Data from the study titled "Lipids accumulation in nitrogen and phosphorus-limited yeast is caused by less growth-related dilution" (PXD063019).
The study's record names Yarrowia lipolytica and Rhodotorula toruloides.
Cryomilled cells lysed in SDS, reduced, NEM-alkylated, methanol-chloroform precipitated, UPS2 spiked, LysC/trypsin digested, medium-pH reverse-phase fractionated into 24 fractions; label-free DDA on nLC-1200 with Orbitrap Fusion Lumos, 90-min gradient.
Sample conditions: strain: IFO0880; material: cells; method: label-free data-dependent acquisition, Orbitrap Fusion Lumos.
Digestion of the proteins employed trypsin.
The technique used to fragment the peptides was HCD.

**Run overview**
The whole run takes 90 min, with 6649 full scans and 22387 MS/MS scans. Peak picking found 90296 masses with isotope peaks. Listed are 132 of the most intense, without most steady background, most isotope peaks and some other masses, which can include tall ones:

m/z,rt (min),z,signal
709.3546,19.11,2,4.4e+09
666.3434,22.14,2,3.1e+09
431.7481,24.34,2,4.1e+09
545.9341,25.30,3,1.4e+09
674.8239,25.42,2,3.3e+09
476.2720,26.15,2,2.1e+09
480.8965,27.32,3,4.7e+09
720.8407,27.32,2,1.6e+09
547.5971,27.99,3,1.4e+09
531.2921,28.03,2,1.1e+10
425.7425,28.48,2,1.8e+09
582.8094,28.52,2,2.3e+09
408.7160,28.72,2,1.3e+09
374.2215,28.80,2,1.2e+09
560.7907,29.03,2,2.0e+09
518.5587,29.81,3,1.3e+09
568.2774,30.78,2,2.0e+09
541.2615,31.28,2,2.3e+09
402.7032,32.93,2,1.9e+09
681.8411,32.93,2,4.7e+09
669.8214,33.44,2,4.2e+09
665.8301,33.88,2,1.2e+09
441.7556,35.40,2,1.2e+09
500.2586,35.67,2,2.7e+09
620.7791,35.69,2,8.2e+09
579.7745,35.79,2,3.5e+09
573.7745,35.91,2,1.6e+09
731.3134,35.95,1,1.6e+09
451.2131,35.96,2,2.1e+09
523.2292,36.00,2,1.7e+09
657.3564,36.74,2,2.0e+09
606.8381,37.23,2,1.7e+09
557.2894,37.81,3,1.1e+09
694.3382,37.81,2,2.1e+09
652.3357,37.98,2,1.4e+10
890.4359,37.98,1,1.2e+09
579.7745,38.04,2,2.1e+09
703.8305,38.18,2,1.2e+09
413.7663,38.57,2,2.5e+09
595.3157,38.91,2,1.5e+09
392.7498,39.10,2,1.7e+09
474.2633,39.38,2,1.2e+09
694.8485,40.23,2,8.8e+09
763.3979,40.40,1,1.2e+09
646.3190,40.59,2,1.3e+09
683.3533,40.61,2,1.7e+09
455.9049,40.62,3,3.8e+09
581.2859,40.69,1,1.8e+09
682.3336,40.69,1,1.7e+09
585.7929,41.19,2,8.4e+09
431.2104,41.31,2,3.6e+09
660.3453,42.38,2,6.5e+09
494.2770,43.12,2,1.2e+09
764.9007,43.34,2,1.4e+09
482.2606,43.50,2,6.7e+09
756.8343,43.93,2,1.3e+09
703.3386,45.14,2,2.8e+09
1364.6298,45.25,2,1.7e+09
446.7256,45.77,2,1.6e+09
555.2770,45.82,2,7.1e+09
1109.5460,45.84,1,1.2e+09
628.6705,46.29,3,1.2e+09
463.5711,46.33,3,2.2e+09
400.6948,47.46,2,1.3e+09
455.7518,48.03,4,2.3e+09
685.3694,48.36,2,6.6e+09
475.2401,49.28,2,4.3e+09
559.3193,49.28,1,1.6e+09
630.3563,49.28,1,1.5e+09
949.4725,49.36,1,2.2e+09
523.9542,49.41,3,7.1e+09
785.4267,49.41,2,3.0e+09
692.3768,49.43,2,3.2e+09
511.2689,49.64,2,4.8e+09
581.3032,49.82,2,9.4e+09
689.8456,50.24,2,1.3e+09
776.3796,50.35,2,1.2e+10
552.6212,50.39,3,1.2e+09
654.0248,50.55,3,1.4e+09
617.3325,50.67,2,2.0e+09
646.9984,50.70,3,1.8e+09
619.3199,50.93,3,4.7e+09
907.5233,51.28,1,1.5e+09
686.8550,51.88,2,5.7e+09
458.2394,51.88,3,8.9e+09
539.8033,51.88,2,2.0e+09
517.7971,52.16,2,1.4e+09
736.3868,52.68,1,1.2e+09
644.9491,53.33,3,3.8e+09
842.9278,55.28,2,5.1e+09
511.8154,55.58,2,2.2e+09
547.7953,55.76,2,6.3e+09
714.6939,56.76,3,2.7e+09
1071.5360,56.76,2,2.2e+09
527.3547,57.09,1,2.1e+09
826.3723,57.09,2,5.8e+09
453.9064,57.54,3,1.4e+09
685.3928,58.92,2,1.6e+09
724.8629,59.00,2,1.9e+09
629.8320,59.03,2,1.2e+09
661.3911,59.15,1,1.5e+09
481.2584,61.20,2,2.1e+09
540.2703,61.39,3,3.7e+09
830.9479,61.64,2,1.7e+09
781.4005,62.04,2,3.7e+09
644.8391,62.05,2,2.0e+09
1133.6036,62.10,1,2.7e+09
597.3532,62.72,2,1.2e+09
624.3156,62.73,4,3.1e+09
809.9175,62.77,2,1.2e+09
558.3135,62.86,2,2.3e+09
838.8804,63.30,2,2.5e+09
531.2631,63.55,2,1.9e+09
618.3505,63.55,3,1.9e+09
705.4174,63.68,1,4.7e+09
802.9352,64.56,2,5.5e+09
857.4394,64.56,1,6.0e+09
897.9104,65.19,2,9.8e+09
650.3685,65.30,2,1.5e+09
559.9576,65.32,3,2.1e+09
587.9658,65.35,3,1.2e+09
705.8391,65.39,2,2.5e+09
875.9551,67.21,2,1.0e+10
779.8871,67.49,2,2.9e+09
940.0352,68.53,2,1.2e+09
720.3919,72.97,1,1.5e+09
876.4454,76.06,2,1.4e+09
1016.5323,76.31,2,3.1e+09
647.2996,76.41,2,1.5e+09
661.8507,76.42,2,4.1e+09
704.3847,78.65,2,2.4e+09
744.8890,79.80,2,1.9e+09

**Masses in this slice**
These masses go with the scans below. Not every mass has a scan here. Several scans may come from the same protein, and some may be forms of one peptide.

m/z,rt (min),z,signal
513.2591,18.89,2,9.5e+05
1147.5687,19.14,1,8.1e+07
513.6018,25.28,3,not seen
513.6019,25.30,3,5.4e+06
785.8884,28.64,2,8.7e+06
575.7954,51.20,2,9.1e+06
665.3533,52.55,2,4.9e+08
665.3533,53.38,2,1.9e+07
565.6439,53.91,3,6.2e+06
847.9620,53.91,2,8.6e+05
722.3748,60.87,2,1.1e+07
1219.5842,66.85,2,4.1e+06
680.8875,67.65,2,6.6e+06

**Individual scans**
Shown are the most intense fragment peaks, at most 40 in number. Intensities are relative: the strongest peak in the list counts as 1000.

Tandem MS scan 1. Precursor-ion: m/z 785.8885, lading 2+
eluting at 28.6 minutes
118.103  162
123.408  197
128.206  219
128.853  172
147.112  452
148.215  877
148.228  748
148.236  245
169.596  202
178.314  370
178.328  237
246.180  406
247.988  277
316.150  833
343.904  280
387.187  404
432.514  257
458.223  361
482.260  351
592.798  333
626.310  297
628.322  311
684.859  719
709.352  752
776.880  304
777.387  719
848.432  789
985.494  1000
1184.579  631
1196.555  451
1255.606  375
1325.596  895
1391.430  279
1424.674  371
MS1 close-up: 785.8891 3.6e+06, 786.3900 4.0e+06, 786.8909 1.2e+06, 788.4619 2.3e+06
Explained peaks: 147.112 [y1 +K] | 246.180 [y2 +V] | 777.387 [y7] | 848.432 [y8 +A] | 985.494 [y9 +H] | 1184.579 [y11 +AQ] | 592.798 [y11++] | 628.322 [y12++ +A] | 684.859 [y13++ +L] | 316.150 [b3 +SDL] | 387.187 [b4 +A] | 458.223 [b5 +A] | 1196.555 [b12] | 1325.596 [b13 +E] | 1424.674 [b14 +V] | 776.880 [precursor-H2O++]
Best hit: SDLAAQHASTVDEVK
Estimated confidence: 99%
From: BY PROTMAP: gi|472587622|gb|EMS25118.1| kinesin family member 4/7/21/27 [Rhodosporidium toruloides NP11] gi|647398671|emb|CDR42794.1| RHTO0S07e04192g1_1 [Rhodosporidium toruloides] (FGENESH: predicted gene_7.112, A0A0K3CKY8)

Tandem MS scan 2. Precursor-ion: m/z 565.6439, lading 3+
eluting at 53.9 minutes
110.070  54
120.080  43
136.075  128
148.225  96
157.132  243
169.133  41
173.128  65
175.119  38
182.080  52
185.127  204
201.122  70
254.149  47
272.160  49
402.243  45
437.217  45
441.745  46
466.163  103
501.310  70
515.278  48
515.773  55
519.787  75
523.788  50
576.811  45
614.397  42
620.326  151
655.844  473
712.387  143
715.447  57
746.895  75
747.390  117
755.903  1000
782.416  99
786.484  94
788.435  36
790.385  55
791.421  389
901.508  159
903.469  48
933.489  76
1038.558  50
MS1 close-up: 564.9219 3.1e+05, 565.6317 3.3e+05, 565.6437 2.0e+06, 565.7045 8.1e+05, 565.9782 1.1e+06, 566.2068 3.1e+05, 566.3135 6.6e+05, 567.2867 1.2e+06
Explained peaks: 175.119 [y1 +R] | 402.243 [y3 +NL] | 501.310 [y4 +V] | 614.397 [y5 +L] | 715.447 [y6 +T] | 786.484 [y7 +A] | 901.508 [y8 +D] | 1038.558 [y9 +H] | 519.787 [y9++] | 576.811 [y10++ +N] | 620.326 [y11++ +S] | 655.844 [y12++ +A] | 712.387 [y13++ +L] | 755.903 [y14++ +S] | 791.421 [y15++ +A] | 185.127 [b2 +LA] | 272.160 [b3 +S] | 746.895 [y14-H2O++] | 747.390 [y14-NH3++] | 782.416 [y15-H2O++] | 254.149 [b3-H2O] | 157.132 [a2] | 173.128 [int(SL-CO)] | 201.122 [int(SL)] | 110.070 [H immonium]
Best hit: LASLASNHDATLVNLR
Estimated confidence: 99%
From: BY PROTMAP: gi|472587622|gb|EMS25118.1| kinesin family member 4/7/21/27 [Rhodosporidium toruloides NP11] gi|647398671|emb|CDR42794.1| RHTO0S07e04192g1_1 [Rhodosporidium toruloides] (FGENESH: predicted gene_7.112, A0A0K3CKY8)

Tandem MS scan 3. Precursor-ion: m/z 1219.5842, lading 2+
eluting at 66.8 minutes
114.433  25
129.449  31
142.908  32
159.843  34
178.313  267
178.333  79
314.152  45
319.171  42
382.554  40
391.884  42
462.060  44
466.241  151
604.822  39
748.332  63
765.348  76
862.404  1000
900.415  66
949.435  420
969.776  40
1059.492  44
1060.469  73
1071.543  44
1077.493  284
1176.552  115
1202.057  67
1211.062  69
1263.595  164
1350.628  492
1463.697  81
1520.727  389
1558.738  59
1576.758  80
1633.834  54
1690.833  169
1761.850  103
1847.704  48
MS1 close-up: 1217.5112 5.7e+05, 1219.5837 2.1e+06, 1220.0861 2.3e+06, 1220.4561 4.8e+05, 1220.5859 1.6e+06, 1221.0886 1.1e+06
Explained peaks: 319.171 [y3 +GSR] | 466.241 [y4 +F] | 765.348 [y7 +PSD] | 862.404 [y8 +P] | 949.435 [y9 +S] | 1077.493 [y10 +Q] | 1176.552 [y11 +V] | 1263.595 [y12 +S] | 1350.628 [y13 +S] | 1463.697 [y14 +I] | 1520.727 [y15 +G] | 1633.834 [y16 +L] | 1690.833 [y17 +G] | 1761.850 [y18 +A] | 748.332 [b8] | 1576.758 [b17] | 1059.492 [y10-H2O] | 1060.469 [y10-NH3] | 314.152 [b3-H2O] | 900.415 [b10-H2O] | 1558.738 [b17-H2O] | 1211.062 [precursor-NH3++]
Best hit: MSLSSGNAGLGISSVQSPPSDFGSR
Estimated confidence: 99%
From: BY PROTMAP: gi|472587622|gb|EMS25118.1| kinesin family member 4/7/21/27 [Rhodosporidium toruloides NP11] gi|647398671|emb|CDR42794.1| RHTO0S07e04192g1_1 [Rhodosporidium toruloides] (FGENESH: predicted gene_7.112, A0A0K3CKY8)

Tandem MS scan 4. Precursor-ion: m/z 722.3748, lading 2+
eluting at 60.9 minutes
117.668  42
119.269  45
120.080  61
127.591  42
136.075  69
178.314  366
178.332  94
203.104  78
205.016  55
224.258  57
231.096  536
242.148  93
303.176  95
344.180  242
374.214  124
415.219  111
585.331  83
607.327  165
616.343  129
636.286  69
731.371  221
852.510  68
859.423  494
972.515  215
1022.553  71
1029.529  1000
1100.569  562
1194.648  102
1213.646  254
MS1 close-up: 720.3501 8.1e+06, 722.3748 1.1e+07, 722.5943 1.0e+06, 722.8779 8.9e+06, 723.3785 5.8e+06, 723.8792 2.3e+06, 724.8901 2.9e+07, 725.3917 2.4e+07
Explained peaks: 303.176 [y3 +GAR] | 374.214 [y4 +A] | 616.343 [y6 +EL] | 731.371 [y7 +D] | 859.423 [y8 +Q] | 972.515 [y9 +L] | 1029.529 [y10 +G] | 1100.569 [y11 +A] | 1213.646 [y12 +L] | 607.327 [y12++] | 231.096 [b2 +TE] | 344.180 [b3 +L] | 415.219 [b4 +A] | 585.331 [b6 +GL] | 203.104 [a2] | 242.148 [int(LQ)]
Best hit: TELAGLQDELAGAR
Estimated confidence: 99%
From: BY PROTMAP: gi|472587622|gb|EMS25118.1| kinesin family member 4/7/21/27 [Rhodosporidium toruloides NP11] gi|647398671|emb|CDR42794.1| RHTO0S07e04192g1_1 [Rhodosporidium toruloides] (FGENESH: predicted gene_7.112, A0A0K3CKY8)

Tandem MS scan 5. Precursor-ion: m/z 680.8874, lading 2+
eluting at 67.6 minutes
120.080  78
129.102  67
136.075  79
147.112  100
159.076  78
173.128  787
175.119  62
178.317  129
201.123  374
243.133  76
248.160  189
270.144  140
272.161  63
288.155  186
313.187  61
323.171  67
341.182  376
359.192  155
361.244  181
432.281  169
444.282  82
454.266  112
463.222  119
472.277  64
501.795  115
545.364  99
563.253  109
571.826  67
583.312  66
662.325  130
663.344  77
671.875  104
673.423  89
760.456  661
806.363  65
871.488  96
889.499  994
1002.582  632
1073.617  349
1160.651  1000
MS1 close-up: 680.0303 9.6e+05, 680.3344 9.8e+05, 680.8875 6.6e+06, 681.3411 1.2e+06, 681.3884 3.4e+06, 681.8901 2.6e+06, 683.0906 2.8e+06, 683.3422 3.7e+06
Explained peaks: 147.112 [y1 +K] | 248.160 [y2 +T] | 361.244 [y3 +L] | 432.281 [y4 +A] | 545.364 [y5 +L] | 673.423 [y6 +Q] | 760.456 [y7 +S] | 889.499 [y8 +E] | 1002.582 [y9 +L] | 501.795 [y9++] | 1073.617 [y10 +A] | 1160.651 [y11 +S] | 201.123 [b2 +SL] | 288.155 [b3 +S] | 359.192 [b4 +A] | 472.277 [b5 +L] | 129.102 [y1-H2O] | 871.488 [y8-H2O] | 571.826 [y11-H2O++] | 270.144 [b3-H2O] | 341.182 [b4-H2O] | 454.266 [b5-H2O] | 583.312 [b6-H2O] | 173.128 [a2] | 444.282 [a5] | 671.875 [precursor-H2O++] | 159.076 [int(SA)] | 243.133 [int(LE)] | 272.161 [int(LSA)] | 313.187 [int(QLA)]
Best hit: SLSALESQLALTK
Estimated confidence: 99%
From: BY PROTMAP: gi|472587622|gb|EMS25118.1| kinesin family member 4/7/21/27 [Rhodosporidium toruloides NP11] gi|647398671|emb|CDR42794.1| RHTO0S07e04192g1_1 [Rhodosporidium toruloides] (FGENESH: predicted gene_7.112, A0A0K3CKY8)

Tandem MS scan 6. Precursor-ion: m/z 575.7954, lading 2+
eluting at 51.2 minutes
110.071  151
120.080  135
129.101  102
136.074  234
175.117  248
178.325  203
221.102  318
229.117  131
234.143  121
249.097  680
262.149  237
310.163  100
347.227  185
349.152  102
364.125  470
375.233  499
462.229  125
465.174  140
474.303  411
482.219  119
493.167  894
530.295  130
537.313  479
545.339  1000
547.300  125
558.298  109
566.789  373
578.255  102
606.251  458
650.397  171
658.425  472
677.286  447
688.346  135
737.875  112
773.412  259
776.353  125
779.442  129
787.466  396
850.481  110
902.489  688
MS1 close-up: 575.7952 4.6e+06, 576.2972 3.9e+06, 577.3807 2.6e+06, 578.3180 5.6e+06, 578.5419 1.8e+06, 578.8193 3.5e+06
Explained peaks: 175.117 [y1 +R] | 262.149 [y2 +S] | 375.233 [y3 +L] | 474.303 [y4 +V] | 545.339 [y5 +A] | 658.425 [y6 +L] | 787.466 [y7 +E] | 902.489 [y8 +D] | 249.097 [b2 +(pyro)-QH] | 364.125 [b3 +D] | 493.167 [b4 +E] | 606.251 [b5 +L] | 677.286 [b6 +A] | 776.353 [b7 +V] | 221.102 [a2] | 465.174 [a4] | 578.255 [a5] | 566.789 [precursor-H2O++] | 110.071 [H immonium]
Best hit: (pyro)-QHDELAVLSR
Estimated confidence: 99%
From: BY PROTMAP: gi|472587622|gb|EMS25118.1| kinesin family member 4/7/21/27 [Rhodosporidium toruloides NP11] gi|647398671|emb|CDR42794.1| RHTO0S07e04192g1_1 [Rhodosporidium toruloides] (FGENESH: predicted gene_7.112, A0A0K3CKY8)

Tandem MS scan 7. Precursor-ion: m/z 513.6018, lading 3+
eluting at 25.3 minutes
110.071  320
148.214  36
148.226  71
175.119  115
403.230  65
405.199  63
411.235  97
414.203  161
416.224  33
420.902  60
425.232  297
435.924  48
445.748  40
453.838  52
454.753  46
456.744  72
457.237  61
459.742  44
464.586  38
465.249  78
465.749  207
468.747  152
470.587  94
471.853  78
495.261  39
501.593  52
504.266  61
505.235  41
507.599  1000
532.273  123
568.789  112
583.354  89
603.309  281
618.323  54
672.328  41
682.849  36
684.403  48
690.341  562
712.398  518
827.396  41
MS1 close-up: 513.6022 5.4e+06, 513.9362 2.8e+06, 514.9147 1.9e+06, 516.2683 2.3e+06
Explained peaks: 175.119 [y1 +R] | 403.230 [y3 +VE] | 532.273 [y4 +E] | 603.309 [y5 +A] | 690.341 [y6 +S] | 827.396 [y7 +H] | 414.203 [y7++] | 470.587 [y12+++] | 583.354 [b5] | 712.398 [b6 +E] | 425.232 [b7++ +H] | 468.747 [b8++ +S] | 504.266 [b9++ +A] | 568.789 [b10++ +E] | 618.323 [b11++ +V] | 682.849 [b12++ +E] | 672.328 [y6-H2O] | 405.199 [y7-H2O++] | 505.235 [y9-H2O++] | 416.224 [b7-H2O++] | 459.742 [b8-H2O++] | 495.261 [b9-H2O++] | 684.403 [a6] | 507.599 [precursor-H2O+++] | 110.071 [H immonium]
Best hit: ERLIAEHSAEVER
Estimated confidence: 99%
From: BY PROTMAP: gi|472587622|gb|EMS25118.1| kinesin family member 4/7/21/27 [Rhodosporidium toruloides NP11] gi|647398671|emb|CDR42794.1| RHTO0S07e04192g1_1 [Rhodosporidium toruloides] (FGENESH: predicted gene_7.112, A0A0K3CKY8)

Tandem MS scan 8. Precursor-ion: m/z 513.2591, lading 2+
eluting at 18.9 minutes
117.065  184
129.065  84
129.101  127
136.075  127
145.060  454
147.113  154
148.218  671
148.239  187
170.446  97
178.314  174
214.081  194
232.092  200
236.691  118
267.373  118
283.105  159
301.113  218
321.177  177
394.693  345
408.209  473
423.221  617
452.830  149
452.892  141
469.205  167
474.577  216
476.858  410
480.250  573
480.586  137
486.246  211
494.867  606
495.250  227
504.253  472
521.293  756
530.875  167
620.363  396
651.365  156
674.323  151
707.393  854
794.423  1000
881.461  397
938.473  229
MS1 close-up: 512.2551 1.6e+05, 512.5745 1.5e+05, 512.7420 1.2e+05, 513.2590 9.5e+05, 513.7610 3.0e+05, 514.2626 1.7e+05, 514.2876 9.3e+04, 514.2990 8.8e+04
Explained peaks: 147.113 [y1 +K] | 321.177 [y3 +SS] | 408.209 [y4 +S] | 521.293 [y5 +L] | 620.363 [y6 +V] | 707.393 [y7 +S] | 794.423 [y8 +S] | 881.461 [y9 +S] | 938.473 [y10 +G] | 145.060 [b2 +SG] | 232.092 [b3 +S] | 129.101 [y1-H2O] | 214.081 [b3-H2O] | 301.113 [b4-H2O] | 117.065 [a2] | 504.253 [precursor-H2O++]
Best hit: SGSSSVLSSSK
Estimated confidence: 99%
From: Uncharacterized protein (FGENESH: predicted gene_11.161, A0A0K3CJG6)

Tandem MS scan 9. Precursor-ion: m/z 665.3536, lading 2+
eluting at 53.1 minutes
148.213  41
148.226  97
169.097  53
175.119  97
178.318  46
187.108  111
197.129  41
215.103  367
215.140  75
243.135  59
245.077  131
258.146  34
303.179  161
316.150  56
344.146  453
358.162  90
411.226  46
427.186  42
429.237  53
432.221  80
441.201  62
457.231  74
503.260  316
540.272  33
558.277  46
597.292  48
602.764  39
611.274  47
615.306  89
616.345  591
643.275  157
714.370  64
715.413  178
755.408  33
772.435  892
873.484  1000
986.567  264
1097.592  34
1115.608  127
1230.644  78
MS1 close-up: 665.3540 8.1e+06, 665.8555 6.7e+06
Explained peaks: 175.119 [y1 +R] | 303.179 [y2 +Q] | 432.221 [y3 +E] | 503.260 [y4 +A] | 616.345 [y5 +I] | 715.413 [y6 +V] | 772.435 [y7 +G] | 873.484 [y8 +T] | 986.567 [y9 +L] | 1115.608 [y10 +E] | 1230.644 [y11 +D] | 215.103 [b2 +VD] | 344.146 [b3 +E] | 457.231 [b4 +L] | 558.277 [b5 +T] | 615.306 [b6 +G] | 714.370 [b7 +V] | 755.408 [y7-NH3] | 1097.592 [y10-H2O] | 540.272 [b5-H2O] | 597.292 [b6-H2O] | 187.108 [a2] | 316.150 [a3] | 429.237 [a4] | 197.129 [int(LT-H2O)] | 215.140 [int(LT)] | 243.135 [int(EL)] | 245.077 [int(DE)] | 258.146 [int(TGV)] | 358.162 [int(DEL)]
Best hit: VDELTGVIAEQR
Estimated confidence: 99%
From: 60S ribosomal protein L36 (FGENESH: predicted gene_11.77, A0A061B474)

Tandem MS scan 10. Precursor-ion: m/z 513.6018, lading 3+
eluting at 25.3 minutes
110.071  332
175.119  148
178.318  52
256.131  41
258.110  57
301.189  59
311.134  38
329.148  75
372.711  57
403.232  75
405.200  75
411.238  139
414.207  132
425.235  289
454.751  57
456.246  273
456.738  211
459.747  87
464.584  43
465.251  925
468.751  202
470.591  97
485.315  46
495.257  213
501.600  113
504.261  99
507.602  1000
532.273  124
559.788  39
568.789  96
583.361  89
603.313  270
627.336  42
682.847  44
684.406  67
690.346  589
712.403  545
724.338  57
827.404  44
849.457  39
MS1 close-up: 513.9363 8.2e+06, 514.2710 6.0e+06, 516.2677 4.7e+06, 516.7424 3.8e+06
The same precursor as scan 7 and at about the same time. The peaks in common include that scan's y1, y3, y4, y5, y6, y7, y7++ and y12+++.
Explained peaks: 175.119 [y1 +R] | 403.232 [y3 +VE] | 532.273 [y4 +E] | 603.313 [y5 +A] | 690.346 [y6 +S] | 827.404 [y7 +H] | 414.207 [y7++] | 627.336 [y11++] | 470.591 [y12+++ +R] | 583.361 [b5] | 712.403 [b6 +E] | 849.457 [b7 +H] | 425.235 [b7++] | 468.751 [b8++ +S] | 568.789 [b10++ +AE] | 682.847 [b12++ +VE] | 405.200 [y7-H2O++] | 459.747 [b8-H2O++] | 559.788 [b10-H2O++] | 684.406 [a6] | 507.602 [precursor-H2O+++] | 110.071 [H immonium]
Best hit: ERLIAEHSAEVER
Estimated confidence: 99%
From: BY PROTMAP: gi|472587622|gb|EMS25118.1| kinesin family member 4/7/21/27 [Rhodosporidium toruloides NP11] gi|647398671|emb|CDR42794.1| RHTO0S07e04192g1_1 [Rhodosporidium toruloides] (FGENESH: predicted gene_7.112, A0A0K3CKY8)

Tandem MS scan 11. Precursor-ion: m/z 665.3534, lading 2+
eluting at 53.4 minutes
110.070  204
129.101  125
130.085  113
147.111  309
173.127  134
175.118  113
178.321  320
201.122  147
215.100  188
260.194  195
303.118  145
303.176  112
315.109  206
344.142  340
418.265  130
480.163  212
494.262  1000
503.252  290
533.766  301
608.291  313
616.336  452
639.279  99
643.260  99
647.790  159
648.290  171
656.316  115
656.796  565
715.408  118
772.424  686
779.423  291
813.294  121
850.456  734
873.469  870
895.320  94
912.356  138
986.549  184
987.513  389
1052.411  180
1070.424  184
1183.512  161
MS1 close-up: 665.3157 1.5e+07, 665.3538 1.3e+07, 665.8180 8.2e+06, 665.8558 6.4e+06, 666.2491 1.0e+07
The same precursor as scan 9 and at about the same time. The peaks in common include that scan's y1, y2, y4, y5, y6, y7, y8 and y9.
Explained peaks: 175.118 [y1 +R] | 303.176 [y2 +Q] | 503.252 [y4 +AE] | 616.336 [y5 +I] | 715.408 [y6 +V] | 772.424 [y7 +G] | 873.469 [y8 +T] | 986.549 [y9 +L] | 215.100 [b2 +VD] | 344.142 [b3 +E]
Best hit: VDELTGVIAEQR
Estimated confidence: 99%
From: 60S ribosomal protein L36 (FGENESH: predicted gene_11.77, A0A061B474)
Probable second peptide in the scan: NC(nem)HADFVSALK (2+, m/z 665.32): 147.111 [y1] | 260.194 [y2] | 418.265 [y4] | 480.163 [b3] | 779.423 [y7] | 813.294 [b6] | 850.456 [y8] | 912.356 [b7] | 987.513 [y9] | 1070.424 [b9] | 1183.512 [b10]

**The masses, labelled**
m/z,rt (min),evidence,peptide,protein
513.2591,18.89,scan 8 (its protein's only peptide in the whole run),SGSSSVLSSSK,Uncharacterized protein (A0A0K3CJG6) (rests on one peptide)
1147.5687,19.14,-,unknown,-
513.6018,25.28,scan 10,ERLIAEHSAEVER,BY PROTMAP: gi|472587622|gb|EMS25118.1| kinesin family member 4/7/21/27 [Rhodosporidium toruloides NP11] gi|647398671|emb|CDR42794.1| RHTO0S07e04192g1_1 [Rhodosporidium toruloides] (A0A0K3CKY8)
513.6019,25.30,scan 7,ERLIAEHSAEVER,BY PROTMAP: gi|472587622|gb|EMS25118.1| kinesin family member 4/7/21/27 [Rhodosporidium toruloides NP11] gi|647398671|emb|CDR42794.1| RHTO0S07e04192g1_1 [Rhodosporidium toruloides] (A0A0K3CKY8)
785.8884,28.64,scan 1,SDLAAQHASTVDEVK,BY PROTMAP: gi|472587622|gb|EMS25118.1| kinesin family member 4/7/21/27 [Rhodosporidium toruloides NP11] gi|647398671|emb|CDR42794.1| RHTO0S07e04192g1_1 [Rhodosporidium toruloides] (A0A0K3CKY8)
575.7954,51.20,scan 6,(pyro)-QHDELAVLSR,BY PROTMAP: gi|472587622|gb|EMS25118.1| kinesin family member 4/7/21/27 [Rhodosporidium toruloides NP11] gi|647398671|emb|CDR42794.1| RHTO0S07e04192g1_1 [Rhodosporidium toruloides] (A0A0K3CKY8)
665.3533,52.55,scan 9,VDELTGVIAEQR,60S ribosomal protein L36 (A0A061B474)
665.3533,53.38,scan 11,VDELTGVIAEQR,60S ribosomal protein L36 (A0A061B474)
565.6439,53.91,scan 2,LASLASNHDATLVNLR,BY PROTMAP: gi|472587622|gb|EMS25118.1| kinesin family member 4/7/21/27 [Rhodosporidium toruloides NP11] gi|647398671|emb|CDR42794.1| RHTO0S07e04192g1_1 [Rhodosporidium toruloides] (A0A0K3CKY8)
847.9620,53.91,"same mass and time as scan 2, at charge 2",LASLASNHDATLVNLR,BY PROTMAP: gi|472587622|gb|EMS25118.1| kinesin family member 4/7/21/27 [Rhodosporidium toruloides NP11] gi|647398671|emb|CDR42794.1| RHTO0S07e04192g1_1 [Rhodosporidium toruloides] (A0A0K3CKY8)
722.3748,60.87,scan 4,TELAGLQDELAGAR,BY PROTMAP: gi|472587622|gb|EMS25118.1| kinesin family member 4/7/21/27 [Rhodosporidium toruloides NP11] gi|647398671|emb|CDR42794.1| RHTO0S07e04192g1_1 [Rhodosporidium toruloides] (A0A0K3CKY8)
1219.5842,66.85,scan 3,MSLSSGNAGLGISSVQSPPSDFGSR,BY PROTMAP: gi|472587622|gb|EMS25118.1| kinesin family member 4/7/21/27 [Rhodosporidium toruloides NP11] gi|647398671|emb|CDR42794.1| RHTO0S07e04192g1_1 [Rhodosporidium toruloides] (A0A0K3CKY8)
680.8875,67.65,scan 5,SLSALESQLALTK,BY PROTMAP: gi|472587622|gb|EMS25118.1| kinesin family member 4/7/21/27 [Rhodosporidium toruloides NP11] gi|647398671|emb|CDR42794.1| RHTO0S07e04192g1_1 [Rhodosporidium toruloides] (A0A0K3CKY8)

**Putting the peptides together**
- Scans 1, 2, 3, 4, 5, 6, 7 and 10: 7 peptides of BY PROTMAP: gi|472587622|gb|EMS25118.1| kinesin family member 4/7/21/27 [Rhodosporidium toruloides NP11] gi|647398671|emb|CDR42794.1| RHTO0S07e04192g1_1 [Rhodosporidium toruloides] (FGENESH: predicted gene_7.112, A0A0K3CKY8). These scans cover residues 568-580, 1164-1173, 1607-1621, 1679-1691, 1759-1774, 1833-1846 and 1986-2010 of its 2243 residues.